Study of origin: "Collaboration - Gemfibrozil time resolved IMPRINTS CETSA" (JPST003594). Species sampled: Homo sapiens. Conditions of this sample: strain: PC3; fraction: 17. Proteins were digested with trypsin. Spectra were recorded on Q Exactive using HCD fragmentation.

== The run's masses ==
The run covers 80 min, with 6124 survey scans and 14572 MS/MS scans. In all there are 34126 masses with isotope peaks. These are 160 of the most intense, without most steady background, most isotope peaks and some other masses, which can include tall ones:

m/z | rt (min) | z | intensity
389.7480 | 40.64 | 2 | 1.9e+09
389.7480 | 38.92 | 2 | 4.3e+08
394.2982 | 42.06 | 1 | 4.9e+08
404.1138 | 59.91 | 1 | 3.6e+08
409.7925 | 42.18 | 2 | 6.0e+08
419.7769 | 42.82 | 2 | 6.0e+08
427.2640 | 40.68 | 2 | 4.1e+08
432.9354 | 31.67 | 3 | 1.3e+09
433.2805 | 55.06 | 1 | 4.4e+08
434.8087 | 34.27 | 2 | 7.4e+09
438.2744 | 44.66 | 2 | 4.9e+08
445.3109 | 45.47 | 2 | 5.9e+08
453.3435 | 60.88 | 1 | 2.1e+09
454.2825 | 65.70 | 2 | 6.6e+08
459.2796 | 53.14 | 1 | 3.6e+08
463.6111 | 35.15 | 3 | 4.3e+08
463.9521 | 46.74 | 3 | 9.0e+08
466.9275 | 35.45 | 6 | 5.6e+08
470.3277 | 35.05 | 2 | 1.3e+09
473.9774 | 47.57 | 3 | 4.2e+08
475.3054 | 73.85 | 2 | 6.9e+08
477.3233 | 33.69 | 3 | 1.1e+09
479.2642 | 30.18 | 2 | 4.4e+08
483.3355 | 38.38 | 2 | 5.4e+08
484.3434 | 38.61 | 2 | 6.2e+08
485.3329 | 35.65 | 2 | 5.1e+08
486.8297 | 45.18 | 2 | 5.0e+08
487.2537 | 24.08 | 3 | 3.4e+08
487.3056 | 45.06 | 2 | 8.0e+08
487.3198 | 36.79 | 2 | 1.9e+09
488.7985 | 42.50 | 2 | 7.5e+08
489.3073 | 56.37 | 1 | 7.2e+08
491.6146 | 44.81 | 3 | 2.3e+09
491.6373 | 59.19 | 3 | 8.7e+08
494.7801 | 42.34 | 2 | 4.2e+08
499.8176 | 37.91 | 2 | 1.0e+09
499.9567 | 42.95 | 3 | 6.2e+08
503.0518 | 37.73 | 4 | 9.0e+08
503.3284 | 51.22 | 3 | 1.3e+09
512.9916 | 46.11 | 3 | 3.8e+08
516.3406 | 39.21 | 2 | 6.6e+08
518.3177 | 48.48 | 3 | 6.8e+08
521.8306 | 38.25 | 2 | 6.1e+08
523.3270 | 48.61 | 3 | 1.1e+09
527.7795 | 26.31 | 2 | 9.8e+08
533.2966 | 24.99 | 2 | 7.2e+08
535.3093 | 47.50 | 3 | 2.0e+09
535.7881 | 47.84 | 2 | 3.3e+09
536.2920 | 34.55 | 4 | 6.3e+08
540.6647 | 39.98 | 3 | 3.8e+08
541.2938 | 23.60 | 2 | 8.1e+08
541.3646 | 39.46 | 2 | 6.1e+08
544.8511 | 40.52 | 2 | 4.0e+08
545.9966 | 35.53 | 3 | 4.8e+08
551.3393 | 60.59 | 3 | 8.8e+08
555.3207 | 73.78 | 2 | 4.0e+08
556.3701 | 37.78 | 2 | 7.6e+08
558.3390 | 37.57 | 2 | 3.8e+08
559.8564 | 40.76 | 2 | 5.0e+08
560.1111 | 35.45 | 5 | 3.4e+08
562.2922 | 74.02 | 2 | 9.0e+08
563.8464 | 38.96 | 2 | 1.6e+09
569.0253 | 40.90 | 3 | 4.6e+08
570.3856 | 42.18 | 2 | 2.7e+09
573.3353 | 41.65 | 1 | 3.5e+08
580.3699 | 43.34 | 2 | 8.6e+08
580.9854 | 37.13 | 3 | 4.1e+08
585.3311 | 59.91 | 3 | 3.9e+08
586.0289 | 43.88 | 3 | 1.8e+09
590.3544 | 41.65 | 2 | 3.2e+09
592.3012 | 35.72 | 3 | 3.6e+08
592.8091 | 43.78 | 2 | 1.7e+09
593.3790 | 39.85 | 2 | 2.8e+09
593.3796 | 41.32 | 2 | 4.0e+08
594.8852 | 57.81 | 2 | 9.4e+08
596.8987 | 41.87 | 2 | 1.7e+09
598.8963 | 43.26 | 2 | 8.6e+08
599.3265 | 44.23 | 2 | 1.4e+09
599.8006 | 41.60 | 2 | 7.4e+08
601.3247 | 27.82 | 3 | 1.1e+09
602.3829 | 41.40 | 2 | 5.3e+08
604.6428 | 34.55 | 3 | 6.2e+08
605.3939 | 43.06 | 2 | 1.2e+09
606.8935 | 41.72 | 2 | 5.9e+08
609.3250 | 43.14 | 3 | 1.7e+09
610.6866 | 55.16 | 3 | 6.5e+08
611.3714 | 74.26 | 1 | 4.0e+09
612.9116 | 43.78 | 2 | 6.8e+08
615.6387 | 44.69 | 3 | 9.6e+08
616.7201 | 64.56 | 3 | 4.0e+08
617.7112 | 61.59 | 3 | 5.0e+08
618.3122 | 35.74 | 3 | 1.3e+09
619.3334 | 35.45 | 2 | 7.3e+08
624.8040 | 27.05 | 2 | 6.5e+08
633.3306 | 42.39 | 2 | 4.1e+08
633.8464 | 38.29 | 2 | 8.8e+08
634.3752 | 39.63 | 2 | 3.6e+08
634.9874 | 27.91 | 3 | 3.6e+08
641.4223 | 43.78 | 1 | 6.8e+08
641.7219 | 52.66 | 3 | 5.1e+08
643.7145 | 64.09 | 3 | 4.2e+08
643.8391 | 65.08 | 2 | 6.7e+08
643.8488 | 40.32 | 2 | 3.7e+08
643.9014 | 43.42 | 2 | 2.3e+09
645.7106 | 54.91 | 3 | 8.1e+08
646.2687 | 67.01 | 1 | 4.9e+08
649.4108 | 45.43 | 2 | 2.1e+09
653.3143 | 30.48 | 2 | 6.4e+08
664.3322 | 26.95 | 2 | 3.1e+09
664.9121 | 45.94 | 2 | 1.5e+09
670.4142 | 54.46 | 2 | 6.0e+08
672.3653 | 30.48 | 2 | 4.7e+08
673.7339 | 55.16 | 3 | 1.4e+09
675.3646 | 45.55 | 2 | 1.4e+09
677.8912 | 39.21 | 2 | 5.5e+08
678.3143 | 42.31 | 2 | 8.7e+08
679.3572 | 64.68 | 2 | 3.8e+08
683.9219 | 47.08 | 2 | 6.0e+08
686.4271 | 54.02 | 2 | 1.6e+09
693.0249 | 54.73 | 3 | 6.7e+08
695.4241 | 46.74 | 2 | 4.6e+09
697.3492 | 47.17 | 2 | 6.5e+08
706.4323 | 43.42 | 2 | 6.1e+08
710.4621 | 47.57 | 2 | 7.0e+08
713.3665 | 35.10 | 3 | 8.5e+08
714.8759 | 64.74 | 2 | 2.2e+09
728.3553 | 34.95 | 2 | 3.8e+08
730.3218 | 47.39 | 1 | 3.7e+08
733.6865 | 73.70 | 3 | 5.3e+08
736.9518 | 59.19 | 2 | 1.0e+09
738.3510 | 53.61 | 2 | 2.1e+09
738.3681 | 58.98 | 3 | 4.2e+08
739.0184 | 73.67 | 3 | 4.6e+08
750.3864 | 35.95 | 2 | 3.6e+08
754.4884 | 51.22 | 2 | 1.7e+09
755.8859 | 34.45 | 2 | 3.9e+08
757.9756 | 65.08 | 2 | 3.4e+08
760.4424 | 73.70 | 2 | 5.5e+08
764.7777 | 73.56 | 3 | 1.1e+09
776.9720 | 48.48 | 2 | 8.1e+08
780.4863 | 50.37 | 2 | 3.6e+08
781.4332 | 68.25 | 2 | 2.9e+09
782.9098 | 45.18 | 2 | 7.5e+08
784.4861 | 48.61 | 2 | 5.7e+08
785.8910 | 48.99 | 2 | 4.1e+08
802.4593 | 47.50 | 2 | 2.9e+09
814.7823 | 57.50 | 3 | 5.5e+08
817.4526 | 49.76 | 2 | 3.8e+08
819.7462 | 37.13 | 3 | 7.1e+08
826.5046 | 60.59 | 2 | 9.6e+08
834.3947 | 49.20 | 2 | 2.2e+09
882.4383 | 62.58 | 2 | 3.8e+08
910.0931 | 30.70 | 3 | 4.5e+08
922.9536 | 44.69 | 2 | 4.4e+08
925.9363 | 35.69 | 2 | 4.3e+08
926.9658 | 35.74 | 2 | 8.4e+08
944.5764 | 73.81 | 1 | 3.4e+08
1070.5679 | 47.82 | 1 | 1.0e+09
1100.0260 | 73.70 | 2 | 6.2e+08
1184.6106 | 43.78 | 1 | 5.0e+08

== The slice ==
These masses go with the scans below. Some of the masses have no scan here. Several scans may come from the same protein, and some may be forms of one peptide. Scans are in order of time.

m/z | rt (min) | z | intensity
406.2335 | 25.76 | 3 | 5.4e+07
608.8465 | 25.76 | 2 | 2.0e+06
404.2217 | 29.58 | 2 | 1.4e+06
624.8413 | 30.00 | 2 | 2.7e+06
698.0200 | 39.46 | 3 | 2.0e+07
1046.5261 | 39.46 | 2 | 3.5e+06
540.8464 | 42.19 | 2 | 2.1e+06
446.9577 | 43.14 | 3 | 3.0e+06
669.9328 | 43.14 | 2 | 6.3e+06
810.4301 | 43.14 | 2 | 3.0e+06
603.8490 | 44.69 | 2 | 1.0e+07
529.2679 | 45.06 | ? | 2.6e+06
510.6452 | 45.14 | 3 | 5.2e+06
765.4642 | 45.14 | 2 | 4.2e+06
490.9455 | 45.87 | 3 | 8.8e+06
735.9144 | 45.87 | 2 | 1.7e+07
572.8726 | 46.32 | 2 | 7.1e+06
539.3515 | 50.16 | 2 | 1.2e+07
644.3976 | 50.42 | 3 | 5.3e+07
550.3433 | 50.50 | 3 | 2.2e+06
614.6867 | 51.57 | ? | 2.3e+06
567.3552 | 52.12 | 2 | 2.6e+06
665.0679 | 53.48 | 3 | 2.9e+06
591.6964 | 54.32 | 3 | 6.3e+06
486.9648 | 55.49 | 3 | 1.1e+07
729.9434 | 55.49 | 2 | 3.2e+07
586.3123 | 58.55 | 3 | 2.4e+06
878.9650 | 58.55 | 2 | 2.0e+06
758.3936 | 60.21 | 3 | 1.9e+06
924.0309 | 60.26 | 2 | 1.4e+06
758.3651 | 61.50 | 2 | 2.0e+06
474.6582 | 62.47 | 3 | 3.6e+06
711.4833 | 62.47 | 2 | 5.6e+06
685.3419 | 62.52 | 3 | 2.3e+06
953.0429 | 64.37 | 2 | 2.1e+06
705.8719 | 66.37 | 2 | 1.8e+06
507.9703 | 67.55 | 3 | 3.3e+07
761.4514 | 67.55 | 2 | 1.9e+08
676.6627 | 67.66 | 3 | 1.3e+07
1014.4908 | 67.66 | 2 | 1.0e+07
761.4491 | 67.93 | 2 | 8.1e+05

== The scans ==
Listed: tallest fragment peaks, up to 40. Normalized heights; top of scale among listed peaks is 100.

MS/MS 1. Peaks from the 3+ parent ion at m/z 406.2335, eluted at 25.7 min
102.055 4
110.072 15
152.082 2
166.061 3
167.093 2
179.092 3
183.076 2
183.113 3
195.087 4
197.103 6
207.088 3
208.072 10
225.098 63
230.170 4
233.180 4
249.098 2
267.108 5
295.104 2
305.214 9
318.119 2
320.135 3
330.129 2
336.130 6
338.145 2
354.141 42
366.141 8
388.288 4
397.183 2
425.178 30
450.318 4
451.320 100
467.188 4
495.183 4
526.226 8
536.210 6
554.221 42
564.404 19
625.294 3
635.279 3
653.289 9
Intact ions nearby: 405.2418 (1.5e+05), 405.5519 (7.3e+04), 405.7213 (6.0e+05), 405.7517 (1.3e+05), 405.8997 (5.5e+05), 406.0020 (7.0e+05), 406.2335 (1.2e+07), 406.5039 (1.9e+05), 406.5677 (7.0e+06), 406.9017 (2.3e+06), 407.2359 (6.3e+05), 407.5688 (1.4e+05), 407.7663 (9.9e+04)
Candidate: SHEAEVLK[+304.2071]
Probability: 0.99
Fragment ions:
  451.32 y1
  564.40 y2
  225.10 b2
  354.14 b3
  425.18 b4
  554.22 b5
  653.29 b6
  207.09 b2-H2O
  336.13 b3-H2O
  536.21 b5-H2O
  635.28 b6-H2O
  197.10 a2
  397.18 a4
  526.23 a5
  625.29 a6
  249.10 internal-HE-H2O
  267.11 internal-HE
  320.14 internal-HEA-H2O
  330.13 internal-EAE
  338.15 internal-HEA
  467.19 internal-HEAE
  102.06 imm E
  110.07 imm H
  305.21 intact tag

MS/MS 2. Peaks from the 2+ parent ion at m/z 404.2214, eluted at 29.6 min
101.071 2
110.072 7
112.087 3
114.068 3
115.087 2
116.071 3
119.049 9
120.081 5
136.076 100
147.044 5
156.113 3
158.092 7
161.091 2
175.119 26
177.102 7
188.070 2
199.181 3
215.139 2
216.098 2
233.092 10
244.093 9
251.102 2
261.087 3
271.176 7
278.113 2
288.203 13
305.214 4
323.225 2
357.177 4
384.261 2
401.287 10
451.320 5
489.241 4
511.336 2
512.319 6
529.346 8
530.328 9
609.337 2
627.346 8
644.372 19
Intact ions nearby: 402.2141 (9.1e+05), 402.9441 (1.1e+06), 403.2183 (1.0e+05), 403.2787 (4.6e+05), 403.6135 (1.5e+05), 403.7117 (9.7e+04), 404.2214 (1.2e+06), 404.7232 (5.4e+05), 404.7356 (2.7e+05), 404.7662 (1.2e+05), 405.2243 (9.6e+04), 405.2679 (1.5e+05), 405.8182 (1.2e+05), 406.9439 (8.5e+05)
Candidate: no peptide assigned

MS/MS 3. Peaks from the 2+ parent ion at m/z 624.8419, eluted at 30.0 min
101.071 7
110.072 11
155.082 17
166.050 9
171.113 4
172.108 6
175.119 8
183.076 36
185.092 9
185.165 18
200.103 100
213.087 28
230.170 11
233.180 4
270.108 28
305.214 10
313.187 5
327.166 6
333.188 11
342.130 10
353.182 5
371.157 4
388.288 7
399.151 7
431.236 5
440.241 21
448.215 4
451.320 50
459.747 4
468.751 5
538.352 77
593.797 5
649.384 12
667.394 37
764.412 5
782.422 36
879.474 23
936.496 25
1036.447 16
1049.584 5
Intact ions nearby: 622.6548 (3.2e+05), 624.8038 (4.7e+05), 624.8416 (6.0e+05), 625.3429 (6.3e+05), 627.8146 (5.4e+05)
Candidate: AQLGPDESK[+304.2071]
Probability: 0.99
Fragment ions:
  451.32 y1
  538.35 y2
  667.39 y3
  782.42 y4
  879.47 y5
  440.24 y5^2
  936.50 y6
  468.75 y6^2
  1049.58 y7
  200.10 b2
  313.19 b3
  649.38 y3-H2O
  764.41 y4-H2O
  431.24 y5-H2O^2
  459.75 y6-H2O^2
  183.08 b2-NH3
  353.18 b4-NH3
  172.11 a2
  155.08 internal-GP
  171.11 internal-LG
  185.09 internal-PD-CO
  213.09 internal-PD
  270.11 internal-GPD
  342.13 internal-PDE
  399.15 internal-GPDE
  101.07 imm Q
  305.21 intact tag

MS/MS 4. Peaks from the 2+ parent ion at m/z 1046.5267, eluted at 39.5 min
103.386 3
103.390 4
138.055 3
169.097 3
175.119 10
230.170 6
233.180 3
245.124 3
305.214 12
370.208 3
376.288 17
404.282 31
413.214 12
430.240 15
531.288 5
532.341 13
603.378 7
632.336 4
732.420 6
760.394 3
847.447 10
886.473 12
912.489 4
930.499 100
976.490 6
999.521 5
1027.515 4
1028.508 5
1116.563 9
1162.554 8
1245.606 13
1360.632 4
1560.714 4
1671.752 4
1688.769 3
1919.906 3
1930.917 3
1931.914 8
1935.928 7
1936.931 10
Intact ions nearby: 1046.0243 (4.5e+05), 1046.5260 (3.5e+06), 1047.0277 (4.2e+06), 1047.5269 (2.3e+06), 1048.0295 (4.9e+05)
Candidate: [+304.2071]-VQAEDEAN[+0.9840]GLQTTPASR
Probability: 0.99
Fragment ions:
  175.12 y1
  430.24 y4
  531.29 y5
  632.34 y6
  760.39 y7
  930.50 y9
  1116.56 y11
  1245.61 y12
  1360.63 y13
  1560.71 y15
  1688.77 y16
  404.28 b1
  532.34 b2
  603.38 b3
  732.42 b4
  847.45 b5
  976.49 b6
  1162.55 b8
  245.12 y2-NH3
  413.21 y4-NH3
  912.49 y9-H2O
  1027.52 y10-H2O
  1028.51 y10-NH3
  1671.75 y16-NH3
  376.29 a1
  169.10 internal-PA
  305.21 intact tag

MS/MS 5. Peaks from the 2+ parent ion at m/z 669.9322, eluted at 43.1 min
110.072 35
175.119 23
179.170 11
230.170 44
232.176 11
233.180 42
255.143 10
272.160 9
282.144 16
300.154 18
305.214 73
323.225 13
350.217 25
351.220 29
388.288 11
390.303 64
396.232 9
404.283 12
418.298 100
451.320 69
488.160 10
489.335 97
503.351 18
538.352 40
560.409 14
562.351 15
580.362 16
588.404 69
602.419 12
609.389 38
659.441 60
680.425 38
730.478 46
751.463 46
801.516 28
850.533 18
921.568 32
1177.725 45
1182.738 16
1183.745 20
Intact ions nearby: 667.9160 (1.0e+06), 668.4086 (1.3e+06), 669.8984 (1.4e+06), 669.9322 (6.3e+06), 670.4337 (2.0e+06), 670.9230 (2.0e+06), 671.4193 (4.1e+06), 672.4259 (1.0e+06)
Candidate: [+304.2071]-IAVAAASK[+304.2071]
Probability: 0.90
Fragment ions:
  451.32 y1
  538.35 y2
  609.39 y3
  680.43 y4
  751.46 y5
  850.53 y6
  921.57 y7
  418.30 b1
  489.34 b2
  588.40 b3
  659.44 b4
  730.48 b5
  801.52 b6
  390.30 a1
  560.41 a3
  305.21 intact tag

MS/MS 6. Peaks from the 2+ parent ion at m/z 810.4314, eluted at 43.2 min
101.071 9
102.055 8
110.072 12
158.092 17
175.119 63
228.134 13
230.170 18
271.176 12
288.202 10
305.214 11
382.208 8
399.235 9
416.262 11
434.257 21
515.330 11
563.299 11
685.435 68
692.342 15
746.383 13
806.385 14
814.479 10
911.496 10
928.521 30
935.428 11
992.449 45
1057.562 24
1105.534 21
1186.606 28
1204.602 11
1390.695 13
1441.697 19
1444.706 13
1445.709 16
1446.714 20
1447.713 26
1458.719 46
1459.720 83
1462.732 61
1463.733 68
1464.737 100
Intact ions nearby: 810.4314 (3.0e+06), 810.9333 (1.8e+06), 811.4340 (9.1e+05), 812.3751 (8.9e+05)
Candidate: [+304.2071]-EEENEGIVQLR
Probability: 0.99
Fragment ions:
  175.12 y1
  288.20 y2
  416.26 y3
  515.33 y4
  685.44 y6
  814.48 y7
  928.52 y8
  1057.56 y9
  1186.61 y10
  434.26 b1
  563.30 b2
  692.34 b3
  806.39 b4
  935.43 b5
  992.45 b6
  1105.53 b7
  1204.60 b8
  158.09 y1-NH3
  271.18 y2-NH3
  399.24 y3-NH3
  911.50 y8-NH3
  228.13 internal-VQ
  101.07 imm Q
  102.06 imm E
  305.21 intact tag

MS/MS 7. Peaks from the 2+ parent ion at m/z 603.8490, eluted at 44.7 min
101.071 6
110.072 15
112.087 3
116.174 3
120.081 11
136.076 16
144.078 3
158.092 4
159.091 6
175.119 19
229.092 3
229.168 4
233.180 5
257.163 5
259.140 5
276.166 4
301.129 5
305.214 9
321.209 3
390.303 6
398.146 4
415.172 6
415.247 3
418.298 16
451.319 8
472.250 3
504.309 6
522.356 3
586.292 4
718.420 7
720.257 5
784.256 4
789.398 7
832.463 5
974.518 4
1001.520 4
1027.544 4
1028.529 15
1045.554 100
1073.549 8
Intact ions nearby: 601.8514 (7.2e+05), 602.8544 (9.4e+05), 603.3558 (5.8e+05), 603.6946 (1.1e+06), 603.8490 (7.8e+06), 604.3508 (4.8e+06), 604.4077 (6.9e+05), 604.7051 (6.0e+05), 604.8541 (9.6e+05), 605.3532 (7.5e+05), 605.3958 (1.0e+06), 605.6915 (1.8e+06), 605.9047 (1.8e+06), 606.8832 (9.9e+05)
Candidate: [+304.2071]-IWNNVTR
Probability: 0.99
Fragment ions:
  175.12 y1
  276.17 y2
  789.40 y6
  418.30 b1
  718.42 b3
  832.46 b4
  158.09 y1-NH3
  259.14 y2-NH3
  472.25 y4-NH3
  586.29 y5-NH3
  390.30 a1
  415.17 internal-WNN
  112.09 imm R-NH3
  159.09 imm W
  305.21 intact tag

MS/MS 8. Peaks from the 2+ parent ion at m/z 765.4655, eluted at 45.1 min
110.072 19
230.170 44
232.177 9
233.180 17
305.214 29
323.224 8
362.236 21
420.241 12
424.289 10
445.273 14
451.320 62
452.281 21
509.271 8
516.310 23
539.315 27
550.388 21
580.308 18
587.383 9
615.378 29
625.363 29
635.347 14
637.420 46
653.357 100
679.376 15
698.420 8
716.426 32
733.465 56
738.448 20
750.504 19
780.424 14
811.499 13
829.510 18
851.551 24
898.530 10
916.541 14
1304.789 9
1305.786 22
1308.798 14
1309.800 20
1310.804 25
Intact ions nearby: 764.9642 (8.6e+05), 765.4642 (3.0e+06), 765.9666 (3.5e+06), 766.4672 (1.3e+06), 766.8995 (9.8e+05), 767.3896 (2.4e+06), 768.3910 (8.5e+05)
Candidate: [+304.2071]-GM[+15.9949]AVTISVK[+304.2071]
Probability: 0.99
Fragment ions:
  451.32 y1
  550.39 y2
  637.42 y3
  750.50 y4
  851.55 y5
  362.24 b1
  509.27 b2
  580.31 b3
  679.38 b4
  780.42 b5
  445.27 b2-CH4SO
  516.31 b3-CH4SO
  615.38 b4-CH4SO
  716.43 b5-CH4SO
  829.51 b6-CH4SO
  916.54 b7-CH4SO
  733.47 precursor-CH4SO^2
  305.21 intact tag

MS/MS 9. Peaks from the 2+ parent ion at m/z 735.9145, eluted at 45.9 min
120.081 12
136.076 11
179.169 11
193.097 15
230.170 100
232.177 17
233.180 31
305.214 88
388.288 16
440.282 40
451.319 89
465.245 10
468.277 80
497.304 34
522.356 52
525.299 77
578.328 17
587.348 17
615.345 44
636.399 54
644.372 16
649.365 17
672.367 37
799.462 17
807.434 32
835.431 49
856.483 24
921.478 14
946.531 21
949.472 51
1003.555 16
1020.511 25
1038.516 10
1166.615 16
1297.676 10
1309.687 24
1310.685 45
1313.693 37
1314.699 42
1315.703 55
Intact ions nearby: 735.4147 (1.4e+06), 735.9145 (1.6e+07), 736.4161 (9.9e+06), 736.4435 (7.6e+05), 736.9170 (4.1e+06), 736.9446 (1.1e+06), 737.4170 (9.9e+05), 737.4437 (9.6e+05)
Candidate: [+304.2071]-YFGYGQK[+304.2071]
Probability: 0.98
Fragment ions:
  451.32 y1
  636.40 y3
  799.46 y4
  856.48 y5
  1003.56 y6
  468.28 b1
  615.35 b2
  672.37 b3
  835.43 b4
  1020.51 b6
  440.28 a1
  587.35 a2
  644.37 a3
  807.43 a4
  120.08 imm F
  136.08 imm Y
  305.21 intact tag

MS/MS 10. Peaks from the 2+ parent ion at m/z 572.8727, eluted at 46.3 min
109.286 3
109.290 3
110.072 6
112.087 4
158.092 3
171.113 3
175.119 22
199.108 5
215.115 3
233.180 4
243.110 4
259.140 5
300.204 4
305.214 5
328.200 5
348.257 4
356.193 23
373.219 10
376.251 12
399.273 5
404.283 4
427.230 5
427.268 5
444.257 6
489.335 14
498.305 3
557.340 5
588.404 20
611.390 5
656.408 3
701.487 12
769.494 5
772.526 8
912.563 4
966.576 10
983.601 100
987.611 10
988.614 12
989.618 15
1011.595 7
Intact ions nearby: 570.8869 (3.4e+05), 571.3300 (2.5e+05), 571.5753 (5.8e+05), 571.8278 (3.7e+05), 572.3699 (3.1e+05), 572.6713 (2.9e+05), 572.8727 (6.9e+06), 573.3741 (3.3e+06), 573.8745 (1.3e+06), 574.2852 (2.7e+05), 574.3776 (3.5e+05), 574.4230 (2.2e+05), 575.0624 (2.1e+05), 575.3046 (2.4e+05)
Candidate: [+304.2071]-ALVLAPTR
Probability: 0.99
Fragment ions:
  175.12 y1
  373.22 y3
  444.26 y4
  557.34 y5
  656.41 y6
  769.49 y7
  376.25 b1
  489.34 b2
  588.40 b3
  701.49 b4
  772.53 b5
  158.09 y1-NH3
  259.14 y2-NH3
  356.19 y3-NH3
  427.23 y4-NH3
  348.26 a1
  171.11 internal-PT-CO
  199.11 internal-PT
  112.09 imm R-NH3
  305.21 intact tag

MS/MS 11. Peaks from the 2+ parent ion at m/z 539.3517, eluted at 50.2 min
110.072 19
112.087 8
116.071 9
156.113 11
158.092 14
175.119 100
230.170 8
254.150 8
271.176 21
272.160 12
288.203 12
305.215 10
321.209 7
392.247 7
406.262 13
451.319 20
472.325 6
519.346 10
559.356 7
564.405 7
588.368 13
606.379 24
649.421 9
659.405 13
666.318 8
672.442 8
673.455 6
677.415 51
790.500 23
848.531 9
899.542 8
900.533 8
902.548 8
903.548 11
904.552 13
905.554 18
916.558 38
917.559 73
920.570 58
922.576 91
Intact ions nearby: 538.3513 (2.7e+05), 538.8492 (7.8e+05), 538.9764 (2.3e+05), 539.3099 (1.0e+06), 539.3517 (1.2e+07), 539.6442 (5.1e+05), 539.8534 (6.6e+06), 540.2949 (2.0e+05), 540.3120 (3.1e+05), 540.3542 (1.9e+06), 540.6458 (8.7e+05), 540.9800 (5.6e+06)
Candidate: [+304.2071]-TLSAILR
Probability: 0.99
Fragment ions:
  175.12 y1
  288.20 y2
  472.33 y4
  559.36 y5
  672.44 y6
  406.26 b1
  519.35 b2
  606.38 b3
  677.42 b4
  790.50 b5
  158.09 y1-NH3
  271.18 y2-NH3
  588.37 b3-H2O
  659.41 b4-H2O
  649.42 a4
  254.15 internal-LSA-H2O
  272.16 internal-LSA
  112.09 imm R-NH3
  305.22 intact tag

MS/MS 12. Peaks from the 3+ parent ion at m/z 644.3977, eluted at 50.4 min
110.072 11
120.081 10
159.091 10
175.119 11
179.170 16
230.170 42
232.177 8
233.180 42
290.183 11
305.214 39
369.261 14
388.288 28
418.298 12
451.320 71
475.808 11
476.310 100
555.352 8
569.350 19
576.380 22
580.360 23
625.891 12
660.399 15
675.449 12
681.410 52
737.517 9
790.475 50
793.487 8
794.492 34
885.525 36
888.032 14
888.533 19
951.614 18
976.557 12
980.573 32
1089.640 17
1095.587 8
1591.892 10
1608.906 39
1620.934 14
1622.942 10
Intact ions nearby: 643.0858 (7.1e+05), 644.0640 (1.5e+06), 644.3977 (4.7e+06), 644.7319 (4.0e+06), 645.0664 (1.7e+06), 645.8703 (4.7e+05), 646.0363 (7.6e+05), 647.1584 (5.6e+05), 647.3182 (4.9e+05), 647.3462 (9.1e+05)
Candidate: [+304.2071]-K[+304.2071]VDWLTEK[+304.2071]
Probability: 0.99
Fragment ions:
  451.32 y1
  580.36 y2
  681.41 y3
  794.49 y4
  980.57 y5
  737.52 b1
  369.26 b1^2
  951.61 b3
  476.31 b3^2
  569.35 b4^2
  625.89 b5^2
  159.09 imm W
  305.21 intact tag

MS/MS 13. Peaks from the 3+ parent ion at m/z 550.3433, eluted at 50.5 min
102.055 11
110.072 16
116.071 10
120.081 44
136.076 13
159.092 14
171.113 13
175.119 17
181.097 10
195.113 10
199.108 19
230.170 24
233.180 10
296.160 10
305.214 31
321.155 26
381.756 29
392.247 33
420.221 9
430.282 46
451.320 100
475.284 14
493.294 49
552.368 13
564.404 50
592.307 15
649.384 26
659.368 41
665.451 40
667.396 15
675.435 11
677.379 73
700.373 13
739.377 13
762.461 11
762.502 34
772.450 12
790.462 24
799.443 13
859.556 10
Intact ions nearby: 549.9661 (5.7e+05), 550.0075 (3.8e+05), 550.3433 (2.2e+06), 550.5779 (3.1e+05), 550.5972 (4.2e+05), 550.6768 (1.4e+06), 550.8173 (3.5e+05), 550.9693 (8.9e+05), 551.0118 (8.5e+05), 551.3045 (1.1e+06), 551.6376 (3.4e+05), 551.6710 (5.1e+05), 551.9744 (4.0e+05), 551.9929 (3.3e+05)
Candidate: [+304.2071]-STPSLPPTLK[+304.2071]
Probability: 0.99
Fragment ions:
  451.32 y1
  564.40 y2
  665.45 y3
  762.50 y4
  381.76 y4^2
  859.56 y5
  430.28 y5^2
  392.25 b1
  493.29 b2
  677.38 b4
  790.46 b5
  475.28 b2-H2O
  659.37 b4-H2O
  772.45 b5-H2O
  649.38 a4
  171.11 internal-TP-CO
  181.10 internal-TP-H2O
  195.11 internal-PP
  199.11 internal-TP
  296.16 internal-PPT
  305.21 intact tag

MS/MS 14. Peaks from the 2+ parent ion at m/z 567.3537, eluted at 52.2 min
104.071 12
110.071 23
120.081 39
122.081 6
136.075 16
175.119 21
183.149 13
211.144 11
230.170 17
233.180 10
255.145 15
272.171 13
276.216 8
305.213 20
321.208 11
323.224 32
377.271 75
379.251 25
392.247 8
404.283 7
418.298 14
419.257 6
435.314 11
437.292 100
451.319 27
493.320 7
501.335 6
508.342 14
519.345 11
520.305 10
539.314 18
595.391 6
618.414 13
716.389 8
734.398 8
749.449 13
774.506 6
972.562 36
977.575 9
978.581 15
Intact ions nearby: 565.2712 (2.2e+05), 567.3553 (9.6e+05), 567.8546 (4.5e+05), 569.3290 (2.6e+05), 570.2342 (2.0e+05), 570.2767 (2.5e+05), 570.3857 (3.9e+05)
Candidate: [+304.2071]-SFPIIPR
Probability: 0.98
Fragment ions:
  175.12 y1
  272.17 y2
  595.39 y5
  392.25 b1
  539.31 b2
  749.45 b4
  255.15 y2-NH3
  120.08 imm F
  305.21 intact tag

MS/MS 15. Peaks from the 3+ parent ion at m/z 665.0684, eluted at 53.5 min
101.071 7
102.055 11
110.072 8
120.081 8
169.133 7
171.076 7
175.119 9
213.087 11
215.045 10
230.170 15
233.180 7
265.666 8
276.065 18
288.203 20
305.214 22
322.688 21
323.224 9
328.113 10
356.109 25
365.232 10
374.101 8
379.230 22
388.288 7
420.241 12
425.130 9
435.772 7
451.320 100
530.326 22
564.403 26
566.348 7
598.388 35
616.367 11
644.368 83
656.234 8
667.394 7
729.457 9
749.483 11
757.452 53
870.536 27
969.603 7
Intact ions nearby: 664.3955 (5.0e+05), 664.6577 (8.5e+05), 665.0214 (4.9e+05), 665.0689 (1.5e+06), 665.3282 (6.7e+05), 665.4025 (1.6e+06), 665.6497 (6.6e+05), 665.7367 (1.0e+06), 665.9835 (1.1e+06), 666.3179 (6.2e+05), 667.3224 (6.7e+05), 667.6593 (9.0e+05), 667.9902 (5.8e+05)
Candidate: [+304.2071]-PQNILVTSSGQIK[+304.2071]
Probability: 0.99
Fragment ions:
  451.32 y1
  564.40 y2
  749.48 y4
  530.33 b2
  644.37 b3
  757.45 b4
  870.54 b5
  969.60 b6
  729.46 a4
  101.07 imm Q
  305.21 intact tag

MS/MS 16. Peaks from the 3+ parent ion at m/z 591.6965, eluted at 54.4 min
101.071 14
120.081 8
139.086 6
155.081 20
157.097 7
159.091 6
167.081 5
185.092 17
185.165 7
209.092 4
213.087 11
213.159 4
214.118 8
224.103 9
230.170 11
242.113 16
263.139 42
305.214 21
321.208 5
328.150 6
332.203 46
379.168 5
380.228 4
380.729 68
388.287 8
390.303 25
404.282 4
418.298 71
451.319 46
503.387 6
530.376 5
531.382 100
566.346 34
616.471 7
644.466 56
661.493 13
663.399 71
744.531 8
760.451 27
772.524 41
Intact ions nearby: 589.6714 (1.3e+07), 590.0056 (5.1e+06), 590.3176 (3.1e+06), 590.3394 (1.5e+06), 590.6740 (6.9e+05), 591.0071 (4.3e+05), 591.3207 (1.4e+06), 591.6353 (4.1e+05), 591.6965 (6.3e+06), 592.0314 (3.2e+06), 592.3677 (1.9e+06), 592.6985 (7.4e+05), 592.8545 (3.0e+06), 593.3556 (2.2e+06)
Candidate: [+304.2071]-ILLQPGSPPDK[+304.2071]
Probability: 0.99
Fragment ions:
  451.32 y1
  566.35 y2
  663.40 y3
  332.20 y3^2
  760.45 y4
  380.73 y4^2
  418.30 b1
  531.38 b2
  644.47 b3
  772.52 b4
  390.30 a1
  503.39 a2
  616.47 a3
  744.53 a4
  155.08 internal-PG
  157.10 internal-SP-CO
  167.08 internal-SP-H2O
  185.09 internal-SP
  213.09 internal-PD
  224.10 internal-PGS-H2O
  242.11 internal-PGS
  101.07 imm Q
  305.21 intact tag

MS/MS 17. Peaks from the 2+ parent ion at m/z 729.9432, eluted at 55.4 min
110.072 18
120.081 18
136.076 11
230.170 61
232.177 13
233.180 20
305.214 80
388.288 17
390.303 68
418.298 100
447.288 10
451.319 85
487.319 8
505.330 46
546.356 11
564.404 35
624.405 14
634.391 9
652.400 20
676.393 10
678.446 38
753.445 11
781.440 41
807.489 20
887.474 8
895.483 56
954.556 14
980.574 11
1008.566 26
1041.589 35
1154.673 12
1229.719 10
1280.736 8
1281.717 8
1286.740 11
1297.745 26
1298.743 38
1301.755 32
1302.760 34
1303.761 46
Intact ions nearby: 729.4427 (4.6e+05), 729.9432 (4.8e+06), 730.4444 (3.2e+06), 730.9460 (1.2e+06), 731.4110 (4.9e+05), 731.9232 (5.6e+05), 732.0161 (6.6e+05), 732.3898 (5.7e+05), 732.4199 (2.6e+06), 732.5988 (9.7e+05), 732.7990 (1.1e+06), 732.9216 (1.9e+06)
Candidate: [+304.2071]-ISFENLK[+304.2071]
Probability: 0.99
Fragment ions:
  451.32 y1
  564.40 y2
  678.45 y3
  807.49 y4
  954.56 y5
  1041.59 y6
  418.30 b1
  505.33 b2
  652.40 b3
  781.44 b4
  895.48 b5
  1008.57 b6
  487.32 b2-H2O
  634.39 b3-H2O
  390.30 a1
  624.41 a3
  753.45 a4
  980.57 a6
  120.08 imm F
  305.21 intact tag

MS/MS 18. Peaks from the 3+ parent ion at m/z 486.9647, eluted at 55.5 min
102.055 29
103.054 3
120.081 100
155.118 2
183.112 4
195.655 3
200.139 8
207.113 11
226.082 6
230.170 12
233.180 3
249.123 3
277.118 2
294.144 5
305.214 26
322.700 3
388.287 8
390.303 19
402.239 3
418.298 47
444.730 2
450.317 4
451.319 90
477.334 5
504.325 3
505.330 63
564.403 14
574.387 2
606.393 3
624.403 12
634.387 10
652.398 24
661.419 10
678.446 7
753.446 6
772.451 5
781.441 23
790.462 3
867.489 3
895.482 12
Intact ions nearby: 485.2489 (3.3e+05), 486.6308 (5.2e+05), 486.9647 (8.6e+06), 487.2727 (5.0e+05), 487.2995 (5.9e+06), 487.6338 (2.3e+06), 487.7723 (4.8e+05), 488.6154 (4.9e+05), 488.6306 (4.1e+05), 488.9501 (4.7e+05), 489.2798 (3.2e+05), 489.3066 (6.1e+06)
Same neutral mass as scan 17, in a different charge state and at about the same time. Recurring here: scan 17's b1, b2, b3, b4, b5, y1, y2 and y3.
Candidate: [+304.2071]-ISFENLK[+304.2071]
Probability: 0.99
Fragment ions:
  451.32 y1
  564.40 y2
  678.45 y3
  418.30 b1
  505.33 b2
  652.40 b3
  781.44 b4
  895.48 b5
  661.42 y3-NH3
  790.46 y4-NH3
  634.39 b3-H2O
  390.30 a1
  477.33 a2
  624.40 a3
  753.45 a4
  867.49 a5
  249.12 internal-FE-CO
  277.12 internal-FE
  102.06 imm E
  120.08 imm F
  305.21 intact tag

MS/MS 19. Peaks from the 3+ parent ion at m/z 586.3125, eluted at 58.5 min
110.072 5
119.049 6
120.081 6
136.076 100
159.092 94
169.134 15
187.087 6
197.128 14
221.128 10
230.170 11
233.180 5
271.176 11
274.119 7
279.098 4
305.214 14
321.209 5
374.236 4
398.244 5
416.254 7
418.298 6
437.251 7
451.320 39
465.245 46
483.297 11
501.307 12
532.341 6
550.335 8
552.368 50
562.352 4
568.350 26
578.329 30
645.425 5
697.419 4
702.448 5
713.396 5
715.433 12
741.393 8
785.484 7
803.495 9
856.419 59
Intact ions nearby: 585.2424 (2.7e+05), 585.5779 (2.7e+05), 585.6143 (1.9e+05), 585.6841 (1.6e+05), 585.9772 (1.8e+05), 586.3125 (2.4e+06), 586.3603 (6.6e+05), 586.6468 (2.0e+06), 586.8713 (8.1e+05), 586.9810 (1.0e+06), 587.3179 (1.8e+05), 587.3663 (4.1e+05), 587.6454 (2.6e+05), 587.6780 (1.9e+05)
Candidate: [+304.2071]-C[+57.0215]LYDWYTK[+304.2071]
Probability: 0.99
Fragment ions:
  451.32 y1
  552.37 y2
  715.43 y3
  465.25 b1
  578.33 b2
  741.39 b3
  856.42 b4
  697.42 y3-H2O
  437.25 a1
  550.34 a2
  713.40 a3
  279.10 internal-YD
  136.08 imm Y
  159.09 imm W
  305.21 intact tag

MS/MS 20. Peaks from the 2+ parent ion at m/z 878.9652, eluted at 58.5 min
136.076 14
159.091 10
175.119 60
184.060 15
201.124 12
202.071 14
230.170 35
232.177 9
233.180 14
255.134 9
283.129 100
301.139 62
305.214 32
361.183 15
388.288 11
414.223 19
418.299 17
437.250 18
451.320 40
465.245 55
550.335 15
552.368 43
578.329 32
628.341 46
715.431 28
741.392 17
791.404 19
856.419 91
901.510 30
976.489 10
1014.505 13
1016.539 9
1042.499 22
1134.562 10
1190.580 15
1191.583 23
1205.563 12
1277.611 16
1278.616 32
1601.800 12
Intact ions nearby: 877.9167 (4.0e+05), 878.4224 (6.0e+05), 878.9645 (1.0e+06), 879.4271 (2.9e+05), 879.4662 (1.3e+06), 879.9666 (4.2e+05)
The same neutral mass as scan 19, at another charge and at about the same time. Shared peaks include that scan's b1, b2, b3, b4, y1, y2 and y3.
Candidate: [+304.2071]-C[+57.0215]LYDWYTK[+304.2071]
Probability: 0.99
Fragment ions:
  451.32 y1
  552.37 y2
  715.43 y3
  901.51 y4
  1016.54 y5
  465.25 b1
  578.33 b2
  741.39 b3
  856.42 b4
  1042.50 b5
  1205.56 b6
  437.25 a1
  550.34 a2
  1014.51 a5
  136.08 imm Y
  159.09 imm W
  305.21 intact tag

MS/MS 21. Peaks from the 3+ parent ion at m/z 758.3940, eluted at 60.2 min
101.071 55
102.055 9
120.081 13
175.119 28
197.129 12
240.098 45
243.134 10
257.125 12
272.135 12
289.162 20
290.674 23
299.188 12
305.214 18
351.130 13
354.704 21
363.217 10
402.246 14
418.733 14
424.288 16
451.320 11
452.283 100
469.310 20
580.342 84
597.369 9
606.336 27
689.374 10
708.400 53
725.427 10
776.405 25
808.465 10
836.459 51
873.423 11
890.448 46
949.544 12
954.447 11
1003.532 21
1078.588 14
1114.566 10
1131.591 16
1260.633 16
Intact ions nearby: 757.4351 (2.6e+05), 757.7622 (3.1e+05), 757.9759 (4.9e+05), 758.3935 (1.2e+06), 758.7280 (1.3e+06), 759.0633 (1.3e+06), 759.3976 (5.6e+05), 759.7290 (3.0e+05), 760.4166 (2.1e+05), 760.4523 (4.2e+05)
Candidate: [+304.2071]-FQQQLEQLNSM[+15.9949]GFINR
Probability: 0.99
Fragment ions:
  175.12 y1
  289.16 y2
  402.25 y3
  606.34 y5
  954.45 y8
  452.28 b1
  580.34 b2
  708.40 b3
  836.46 b4
  949.54 b5
  1078.59 b6
  272.14 y2-NH3
  689.37 y6-CH4SO
  776.41 y7-CH4SO
  890.45 y8-CH4SO
  1003.53 y9-CH4SO
  1131.59 y10-CH4SO
  1260.63 y11-CH4SO
  424.29 a1
  808.47 a4
  243.13 internal-LE
  257.13 internal-QQ
  101.07 imm Q
  102.06 imm E
  120.08 imm F
  305.21 intact tag

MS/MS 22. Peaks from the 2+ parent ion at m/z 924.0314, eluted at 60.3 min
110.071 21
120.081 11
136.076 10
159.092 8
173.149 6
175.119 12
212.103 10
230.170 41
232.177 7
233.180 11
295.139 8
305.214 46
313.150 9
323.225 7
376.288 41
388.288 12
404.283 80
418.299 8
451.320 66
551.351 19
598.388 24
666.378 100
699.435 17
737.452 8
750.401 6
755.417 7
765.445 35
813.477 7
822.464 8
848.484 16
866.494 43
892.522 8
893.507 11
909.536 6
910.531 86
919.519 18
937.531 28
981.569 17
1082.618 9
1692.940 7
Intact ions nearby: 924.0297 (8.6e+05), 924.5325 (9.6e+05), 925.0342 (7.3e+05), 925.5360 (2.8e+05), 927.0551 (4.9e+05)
Candidate: [+304.2071]-VFDVTAPNTFK[+304.2071]
Probability: 0.99
Fragment ions:
  451.32 y1
  598.39 y2
  699.44 y3
  813.48 y4
  910.53 y5
  981.57 y6
  1082.62 y7
  404.28 b1
  551.35 b2
  666.38 b3
  765.45 b4
  866.49 b5
  937.53 b6
  892.52 y5-H2O
  893.51 y5-NH3
  848.48 b5-H2O
  919.52 b6-H2O
  376.29 a1
  737.45 a4
  909.54 a6
  212.10 internal-PN
  295.14 internal-PNT-H2O
  313.15 internal-PNT
  120.08 imm F
  305.21 intact tag

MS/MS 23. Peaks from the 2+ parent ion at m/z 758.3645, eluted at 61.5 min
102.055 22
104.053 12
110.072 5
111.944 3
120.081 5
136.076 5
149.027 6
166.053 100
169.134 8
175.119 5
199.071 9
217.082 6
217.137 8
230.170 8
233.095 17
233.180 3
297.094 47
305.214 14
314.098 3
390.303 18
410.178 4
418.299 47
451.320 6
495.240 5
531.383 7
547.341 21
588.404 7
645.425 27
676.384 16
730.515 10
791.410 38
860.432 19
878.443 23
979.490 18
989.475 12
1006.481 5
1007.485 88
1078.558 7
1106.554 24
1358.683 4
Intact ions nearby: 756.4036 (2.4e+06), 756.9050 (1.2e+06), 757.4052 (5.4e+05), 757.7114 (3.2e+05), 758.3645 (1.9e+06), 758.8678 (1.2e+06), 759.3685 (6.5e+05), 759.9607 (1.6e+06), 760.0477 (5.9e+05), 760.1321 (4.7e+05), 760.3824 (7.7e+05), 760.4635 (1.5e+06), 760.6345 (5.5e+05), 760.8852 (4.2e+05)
Candidate: [+304.2071]-IEEDSEVLMM[+15.9949]
Probability: 0.98
Fragment ions:
  166.05 y1
  297.09 y2
  410.18 y3
  418.30 b1
  547.34 b2
  676.38 b3
  791.41 b4
  878.44 b5
  1007.49 b6
  1106.55 b7
  233.10 y2-CH4SO
  860.43 b5-H2O
  989.48 b6-H2O
  390.30 a1
  979.49 a6
  1078.56 a7
  199.07 internal-SE-H2O
  217.08 internal-SE
  102.06 imm E
  104.05 imm M
  305.21 intact tag

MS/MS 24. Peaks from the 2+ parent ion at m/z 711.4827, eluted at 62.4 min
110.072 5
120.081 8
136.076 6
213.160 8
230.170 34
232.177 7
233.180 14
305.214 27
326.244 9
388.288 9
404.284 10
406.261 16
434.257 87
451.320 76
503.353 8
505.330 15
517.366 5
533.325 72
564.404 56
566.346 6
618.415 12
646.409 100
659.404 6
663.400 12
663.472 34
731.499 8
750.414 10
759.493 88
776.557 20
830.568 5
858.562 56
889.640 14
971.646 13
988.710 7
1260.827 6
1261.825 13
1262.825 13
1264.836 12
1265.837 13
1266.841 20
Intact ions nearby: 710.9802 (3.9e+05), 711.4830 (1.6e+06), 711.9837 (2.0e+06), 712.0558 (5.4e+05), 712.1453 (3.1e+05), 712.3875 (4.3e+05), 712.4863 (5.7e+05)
Candidate: [+304.2071]-EVLLVLK[+304.2071]
Probability: 0.99
Fragment ions:
  451.32 y1
  564.40 y2
  663.47 y3
  776.56 y4
  889.64 y5
  988.71 y6
  434.26 b1
  533.33 b2
  646.41 b3
  759.49 b4
  858.56 b5
  971.65 b6
  406.26 a1
  505.33 a2
  618.42 a3
  731.50 a4
  830.57 a5
  213.16 internal-VL
  326.24 internal-VLL
  305.21 intact tag

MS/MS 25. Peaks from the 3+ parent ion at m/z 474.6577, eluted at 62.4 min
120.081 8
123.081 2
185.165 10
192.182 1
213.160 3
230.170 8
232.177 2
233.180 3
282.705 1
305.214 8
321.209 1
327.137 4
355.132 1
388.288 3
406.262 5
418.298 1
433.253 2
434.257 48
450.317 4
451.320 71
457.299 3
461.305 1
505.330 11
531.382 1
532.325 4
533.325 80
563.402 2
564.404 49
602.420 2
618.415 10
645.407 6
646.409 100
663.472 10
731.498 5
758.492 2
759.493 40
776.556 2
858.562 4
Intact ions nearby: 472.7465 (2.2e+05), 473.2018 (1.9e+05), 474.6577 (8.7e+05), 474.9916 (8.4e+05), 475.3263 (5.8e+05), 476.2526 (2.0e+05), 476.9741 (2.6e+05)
Same neutral mass as scan 24, in a different charge state and at about the same time. Shared peaks include that scan's b2, b3, b4, b5, y1, y2, y3 and y4.
Candidate: [+304.2071]-EVLLVLK[+304.2071]
Probability: 0.99
Fragment ions:
  451.32 y1
  564.40 y2
  282.71 y2^2
  663.47 y3
  776.56 y4
  434.26 b1
  533.33 b2
  646.41 b3
  759.49 b4
  858.56 b5
  406.26 a1
  505.33 a2
  618.42 a3
  731.50 a4
  185.17 internal-VL-CO
  213.16 internal-VL
  305.21 intact tag

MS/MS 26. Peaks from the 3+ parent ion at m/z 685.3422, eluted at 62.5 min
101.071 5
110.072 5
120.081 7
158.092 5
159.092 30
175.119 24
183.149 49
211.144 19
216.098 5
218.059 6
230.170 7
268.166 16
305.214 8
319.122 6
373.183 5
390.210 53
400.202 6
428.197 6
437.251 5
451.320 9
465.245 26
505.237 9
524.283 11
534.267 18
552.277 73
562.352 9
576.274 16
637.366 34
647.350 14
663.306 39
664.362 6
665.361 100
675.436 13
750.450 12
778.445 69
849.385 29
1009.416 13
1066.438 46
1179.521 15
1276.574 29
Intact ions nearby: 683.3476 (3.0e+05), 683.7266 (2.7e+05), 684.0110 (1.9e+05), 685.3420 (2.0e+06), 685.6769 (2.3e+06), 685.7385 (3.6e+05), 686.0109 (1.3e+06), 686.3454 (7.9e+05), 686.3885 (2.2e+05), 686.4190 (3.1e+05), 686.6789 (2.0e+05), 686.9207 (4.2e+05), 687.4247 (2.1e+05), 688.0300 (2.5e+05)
Candidate: [+304.2071]-C[+57.0215]SLLPLGC[+57.0215]WSADSQR
Probability: 0.99
Fragment ions:
  175.12 y1
  390.21 y3
  505.24 y4
  576.27 y5
  663.31 y6
  849.39 y7
  1009.42 y8
  1066.44 y9
  1179.52 y10
  1276.57 y11
  465.25 b1
  552.28 b2
  665.36 b3
  778.45 b4
  158.09 y1-NH3
  373.18 y3-NH3
  534.27 b2-H2O
  647.35 b3-H2O
  437.25 a1
  524.28 a2
  637.37 a3
  750.45 a4
  183.15 internal-LP-CO
  211.14 internal-LP
  216.10 internal-SQ
  218.06 internal-GC[+57.0215]
  268.17 internal-PLG
  428.20 internal-PLGC[+57.0215]
  101.07 imm Q
  159.09 imm W
  305.21 intact tag

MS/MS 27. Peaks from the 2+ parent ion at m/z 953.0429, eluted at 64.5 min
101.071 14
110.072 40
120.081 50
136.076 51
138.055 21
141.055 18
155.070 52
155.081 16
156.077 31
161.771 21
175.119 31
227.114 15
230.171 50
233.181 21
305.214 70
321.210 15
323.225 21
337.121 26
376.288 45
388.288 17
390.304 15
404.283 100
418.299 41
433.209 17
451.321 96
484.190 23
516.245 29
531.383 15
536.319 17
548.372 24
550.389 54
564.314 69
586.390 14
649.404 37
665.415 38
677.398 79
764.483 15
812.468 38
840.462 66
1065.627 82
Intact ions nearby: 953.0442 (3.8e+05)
Candidate: [+304.2071]-VC[+57.0215]LYPGFVDVK[+304.2071]
Probability: 0.98
Fragment ions:
  451.32 y1
  550.39 y2
  665.42 y3
  764.48 y4
  1065.63 y7
  404.28 b1
  564.31 b2
  677.40 b3
  840.46 b4
  376.29 a1
  536.32 a2
  649.40 a3
  812.47 a4
  155.08 internal-PG
  516.25 internal-PGFVD
  120.08 imm F
  136.08 imm Y
  305.21 intact tag

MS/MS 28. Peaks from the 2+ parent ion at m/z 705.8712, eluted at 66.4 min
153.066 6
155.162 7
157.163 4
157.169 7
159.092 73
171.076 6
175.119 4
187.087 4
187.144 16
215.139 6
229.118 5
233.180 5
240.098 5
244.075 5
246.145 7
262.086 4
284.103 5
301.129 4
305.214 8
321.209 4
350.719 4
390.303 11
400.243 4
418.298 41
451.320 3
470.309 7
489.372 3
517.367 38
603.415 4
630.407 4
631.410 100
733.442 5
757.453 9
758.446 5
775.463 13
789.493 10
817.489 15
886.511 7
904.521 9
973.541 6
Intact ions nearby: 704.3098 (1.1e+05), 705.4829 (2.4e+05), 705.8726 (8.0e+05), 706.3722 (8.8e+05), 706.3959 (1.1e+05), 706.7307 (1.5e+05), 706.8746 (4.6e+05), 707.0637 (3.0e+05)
Candidate: [+304.2071]-LVNWSC[+57.0215]TLN
Probability: 0.99
Fragment ions:
  246.15 y2
  418.30 b1
  517.37 b2
  631.41 b3
  817.49 b4
  904.52 b5
  229.12 y2-NH3
  886.51 b5-H2O
  390.30 a1
  489.37 a2
  603.42 a3
  789.49 a4
  187.14 internal-TL-CO
  215.14 internal-TL
  244.08 internal-C[+57.0215]T-H2O
  262.09 internal-C[+57.0215]T
  301.13 internal-NW
  159.09 imm W
  305.21 intact tag

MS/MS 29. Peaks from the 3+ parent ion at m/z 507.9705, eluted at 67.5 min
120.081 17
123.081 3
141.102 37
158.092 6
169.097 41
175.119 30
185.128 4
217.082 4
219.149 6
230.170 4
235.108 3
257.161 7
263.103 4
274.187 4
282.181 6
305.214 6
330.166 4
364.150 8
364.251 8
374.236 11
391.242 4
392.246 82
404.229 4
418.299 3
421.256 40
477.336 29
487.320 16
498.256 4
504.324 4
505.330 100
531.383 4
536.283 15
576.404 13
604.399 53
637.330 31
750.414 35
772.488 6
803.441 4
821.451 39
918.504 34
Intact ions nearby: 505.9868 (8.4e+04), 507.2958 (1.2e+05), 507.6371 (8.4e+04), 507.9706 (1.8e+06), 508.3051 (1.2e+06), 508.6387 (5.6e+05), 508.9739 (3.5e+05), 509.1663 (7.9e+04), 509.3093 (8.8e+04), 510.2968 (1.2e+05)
Candidate: [+304.2071]-SLVPALTDFVR
Probability: 0.99
Fragment ions:
  175.12 y1
  274.19 y2
  421.26 y3
  536.28 y4
  637.33 y5
  750.41 y6
  821.45 y7
  918.50 y8
  392.25 b1
  505.33 b2
  604.40 b3
  772.49 b5
  158.09 y1-NH3
  257.16 y2-NH3
  404.23 y3-NH3
  803.44 y7-H2O
  487.32 b2-H2O
  364.25 a1
  477.34 a2
  576.40 a3
  141.10 internal-PA-CO
  169.10 internal-PA
  185.13 internal-AL
  217.08 internal-TD
  235.11 internal-DF-CO
  263.10 internal-DF
  282.18 internal-PAL
  330.17 internal-LTD
  364.15 internal-TDF
  498.26 internal-PALTD
  120.08 imm F
  305.21 intact tag

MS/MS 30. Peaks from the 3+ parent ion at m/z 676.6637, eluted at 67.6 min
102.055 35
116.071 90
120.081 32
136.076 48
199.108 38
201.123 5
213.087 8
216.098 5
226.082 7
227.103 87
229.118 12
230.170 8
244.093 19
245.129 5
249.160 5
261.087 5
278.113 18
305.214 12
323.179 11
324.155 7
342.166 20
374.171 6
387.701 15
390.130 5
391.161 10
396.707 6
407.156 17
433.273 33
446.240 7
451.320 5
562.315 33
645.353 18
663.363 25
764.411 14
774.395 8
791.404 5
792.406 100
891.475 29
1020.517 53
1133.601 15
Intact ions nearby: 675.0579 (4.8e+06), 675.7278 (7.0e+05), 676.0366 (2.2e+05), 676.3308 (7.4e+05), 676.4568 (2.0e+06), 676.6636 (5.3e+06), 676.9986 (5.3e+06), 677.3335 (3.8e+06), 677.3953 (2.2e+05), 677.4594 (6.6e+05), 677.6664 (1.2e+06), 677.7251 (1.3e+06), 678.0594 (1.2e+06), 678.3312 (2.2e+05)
Candidate: [+304.2071]-QETEVELYNEFPEP
Probability: 0.99
Fragment ions:
  116.07 y1
  342.17 y3
  433.27 b1
  562.32 b2
  663.36 b3
  792.41 b4
  891.48 b5
  1020.52 b6
  1133.60 b7
  227.10 y2-H2O
  324.16 y3-H2O
  645.35 b3-H2O
  774.40 b4-H2O
  764.41 a4
  201.12 internal-EV-CO
  216.10 internal-NE-CO
  226.08 internal-NE-H2O
  229.12 internal-EV
  244.09 internal-NE
  245.13 internal-FP
  278.11 internal-YN
  374.17 internal-EFP
  391.16 internal-NEF
  407.16 internal-YNE
  102.06 imm E
  120.08 imm F
  136.08 imm Y
  305.21 intact tag

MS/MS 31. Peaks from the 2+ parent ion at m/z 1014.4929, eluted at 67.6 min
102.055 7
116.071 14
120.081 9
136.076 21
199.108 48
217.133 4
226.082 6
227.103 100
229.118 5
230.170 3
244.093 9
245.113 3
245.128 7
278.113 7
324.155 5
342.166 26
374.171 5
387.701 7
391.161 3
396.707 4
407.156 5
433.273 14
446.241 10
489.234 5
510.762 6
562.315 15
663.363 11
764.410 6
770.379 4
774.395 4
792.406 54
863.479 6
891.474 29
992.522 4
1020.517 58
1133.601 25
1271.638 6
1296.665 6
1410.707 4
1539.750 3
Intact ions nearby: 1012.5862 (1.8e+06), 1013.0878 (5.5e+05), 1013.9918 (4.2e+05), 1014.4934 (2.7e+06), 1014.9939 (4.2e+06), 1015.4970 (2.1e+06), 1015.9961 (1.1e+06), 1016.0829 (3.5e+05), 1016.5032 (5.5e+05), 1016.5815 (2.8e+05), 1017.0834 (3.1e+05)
The same neutral mass as scan 30, in a different charge state and at about the same time. Recurring here: that scan's b2, b3, b4, b5, b6, b7, y1 and y3.
Candidate: [+304.2071]-QETEVELYNEFPEP
Probability: 0.99
Fragment ions:
  116.07 y1
  245.11 y2
  342.17 y3
  489.23 y4
  433.27 b1
  562.32 b2
  663.36 b3
  792.41 b4
  891.47 b5
  1020.52 b6
  1133.60 b7
  1296.67 b8
  1410.71 b9
  1539.75 b10
  227.10 y2-H2O
  324.16 y3-H2O
  774.40 b4-H2O
  764.41 a4
  863.48 a5
  992.52 a6
  217.13 internal-FP-CO
  226.08 internal-NE-H2O
  229.12 internal-EV
  244.09 internal-NE
  245.13 internal-FP
  278.11 internal-YN
  374.17 internal-EFP
  391.16 internal-NEF
  407.16 internal-YNE
  102.06 imm E
  120.08 imm F
  136.08 imm Y

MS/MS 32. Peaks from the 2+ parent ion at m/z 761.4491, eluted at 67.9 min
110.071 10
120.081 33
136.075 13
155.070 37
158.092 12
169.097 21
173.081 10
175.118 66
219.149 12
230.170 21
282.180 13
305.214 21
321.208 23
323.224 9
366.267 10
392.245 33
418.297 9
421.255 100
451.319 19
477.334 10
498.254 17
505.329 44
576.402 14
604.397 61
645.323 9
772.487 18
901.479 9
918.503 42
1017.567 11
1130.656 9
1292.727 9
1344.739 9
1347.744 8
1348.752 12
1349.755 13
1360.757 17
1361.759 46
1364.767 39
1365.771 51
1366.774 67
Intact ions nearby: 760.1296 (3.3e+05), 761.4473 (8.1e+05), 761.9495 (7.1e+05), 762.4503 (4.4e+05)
Same neutral mass as scan 29, at another charge and at about the same time. Recurring here: scan 29's b1, b2, b3, b5, y1, y3 and y8.
Candidate: [+304.2071]-SLVPALTDFVR
Probability: 0.99
Fragment ions:
  175.12 y1
  421.26 y3
  918.50 y8
  1017.57 y9
  1130.66 y10
  392.25 b1
  505.33 b2
  604.40 b3
  772.49 b5
  158.09 y1-NH3
  901.48 y8-NH3
  477.33 a2
  576.40 a3
  169.10 internal-PA
  282.18 internal-PAL
  498.25 internal-PALTD
  645.32 internal-PALTDF
  120.08 imm F
  305.21 intact tag

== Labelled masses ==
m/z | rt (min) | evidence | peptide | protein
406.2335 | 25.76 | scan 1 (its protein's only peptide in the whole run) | SHEAEVLK[+304.2071] | STMN1 (rests on one peptide)
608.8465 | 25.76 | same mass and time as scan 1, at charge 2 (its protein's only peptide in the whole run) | SHEAEVLK[+304.2071] | STMN1 (rests on one peptide)
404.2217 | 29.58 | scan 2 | not assigned | -
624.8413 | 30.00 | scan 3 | AQLGPDESK[+304.2071] | HARS1
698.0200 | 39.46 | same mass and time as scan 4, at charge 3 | [+304.2071]-VQAEDEAN[+0.9840]GLQTTPASR | CLIP1
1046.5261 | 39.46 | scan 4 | [+304.2071]-VQAEDEAN[+0.9840]GLQTTPASR | CLIP1
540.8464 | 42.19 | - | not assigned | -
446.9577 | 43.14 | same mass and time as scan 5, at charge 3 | [+304.2071]-IAVAAASK[+304.2071] | -
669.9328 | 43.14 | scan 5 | [+304.2071]-IAVAAASK[+304.2071] | -
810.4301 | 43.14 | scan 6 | [+304.2071]-EEENEGIVQLR | CUL5
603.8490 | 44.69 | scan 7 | [+304.2071]-IWNNVTR | VARS1
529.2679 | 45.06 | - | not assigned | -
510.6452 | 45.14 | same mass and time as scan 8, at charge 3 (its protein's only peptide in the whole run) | [+304.2071]-GM[+15.9949]AVTISVK[+304.2071] | IL18 (rests on one peptide)
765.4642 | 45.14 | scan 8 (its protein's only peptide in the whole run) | [+304.2071]-GM[+15.9949]AVTISVK[+304.2071] | IL18 (rests on one peptide)
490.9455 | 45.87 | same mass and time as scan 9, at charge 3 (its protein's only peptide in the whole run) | [+304.2071]-YFGYGQK[+304.2071] | CYP2R1 (rests on one peptide)
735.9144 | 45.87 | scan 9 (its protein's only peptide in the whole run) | [+304.2071]-YFGYGQK[+304.2071] | CYP2R1 (rests on one peptide)
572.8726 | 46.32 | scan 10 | [+304.2071]-ALVLAPTR | EIF4A1 (or a close relative)
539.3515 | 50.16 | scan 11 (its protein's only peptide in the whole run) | [+304.2071]-TLSAILR | RPP14 (rests on one peptide)
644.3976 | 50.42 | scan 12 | [+304.2071]-K[+304.2071]VDWLTEK[+304.2071] | EIF4A1 (or a close relative)
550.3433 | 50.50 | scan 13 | [+304.2071]-STPSLPPTLK[+304.2071] | APEH
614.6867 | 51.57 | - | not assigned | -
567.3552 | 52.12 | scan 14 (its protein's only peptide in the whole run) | [+304.2071]-SFPIIPR | UBE3D (rests on one peptide)
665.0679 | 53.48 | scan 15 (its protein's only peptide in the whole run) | [+304.2071]-PQNILVTSSGQIK[+304.2071] | CDK6 (rests on one peptide)
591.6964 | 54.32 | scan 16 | [+304.2071]-ILLQPGSPPDK[+304.2071] | APEH
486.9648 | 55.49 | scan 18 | [+304.2071]-ISFENLK[+304.2071] | CUL5
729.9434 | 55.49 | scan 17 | [+304.2071]-ISFENLK[+304.2071] | CUL5
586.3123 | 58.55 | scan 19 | [+304.2071]-C[+57.0215]LYDWYTK[+304.2071] | APEH
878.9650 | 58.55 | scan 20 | [+304.2071]-C[+57.0215]LYDWYTK[+304.2071] | APEH
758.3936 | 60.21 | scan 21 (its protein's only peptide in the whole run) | [+304.2071]-FQQQLEQLNSM[+15.9949]GFINR | UBQLN4 (rests on one peptide)
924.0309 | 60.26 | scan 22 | [+304.2071]-VFDVTAPNTFK[+304.2071] | RAB7A
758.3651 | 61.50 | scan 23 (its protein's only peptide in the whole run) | [+304.2071]-IEEDSEVLMM[+15.9949] | CUTA (rests on one peptide)
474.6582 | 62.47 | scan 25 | [+304.2071]-EVLLVLK[+304.2071] | CUL5
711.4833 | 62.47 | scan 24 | [+304.2071]-EVLLVLK[+304.2071] | CUL5
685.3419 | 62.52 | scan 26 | [+304.2071]-C[+57.0215]SLLPLGC[+57.0215]WSADSQR | APEH
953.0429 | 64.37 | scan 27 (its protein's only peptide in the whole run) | [+304.2071]-VC[+57.0215]LYPGFVDVK[+304.2071] | ALKBH3 (rests on one peptide)
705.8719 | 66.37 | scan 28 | [+304.2071]-LVNWSC[+57.0215]TLN | VARS1
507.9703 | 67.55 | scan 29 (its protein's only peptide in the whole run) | [+304.2071]-SLVPALTDFVR | CUTA (rests on one peptide)
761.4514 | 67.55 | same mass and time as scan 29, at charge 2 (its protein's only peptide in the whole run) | [+304.2071]-SLVPALTDFVR | CUTA (rests on one peptide)
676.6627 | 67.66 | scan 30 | [+304.2071]-QETEVELYNEFPEP | RAB7A
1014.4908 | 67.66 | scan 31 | [+304.2071]-QETEVELYNEFPEP | RAB7A
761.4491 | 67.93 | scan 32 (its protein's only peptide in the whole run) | [+304.2071]-SLVPALTDFVR | CUTA (rests on one peptide)

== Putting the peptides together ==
- Scans 6, 17, 18, 24 and 25: 3 peptides of Cullin-5 (CUL5, Q93034). These scans cover residues 436-442, 614-620 and 701-711 of its 780 residues.
- Scans 7 and 28: 2 peptides of Valine--tRNA ligase (VARS1, P26640). These scans cover residues 183-189 and 474-482 of its 1264 residues.
- Scans 10 and 12: 2 peptides of Eukaryotic initiation factor 4A-I (EIF4A1, P60842). These scans cover residues 103-110 and 284-291 of its 406 residues. Each could also come from a close relative.
- Scans 13, 16, 19, 20 and 26: 4 peptides of Acylamino-acid-releasing enzyme (APEH, P13798). These scans cover residues 332-339, 361-375, 425-434 and 487-497 of its 732 residues.
- Scans 22, 30 and 31: 2 peptides of Ras-related protein Rab-7a (RAB7A, P51149). These scans cover residues 87-97 and 176-189 of its 207 residues.
- Scans 23, 29 and 32: 2 peptides of Protein CutA (CUTA, O60888). These scans cover residues 113-122 and 128-138 of its 179 residues.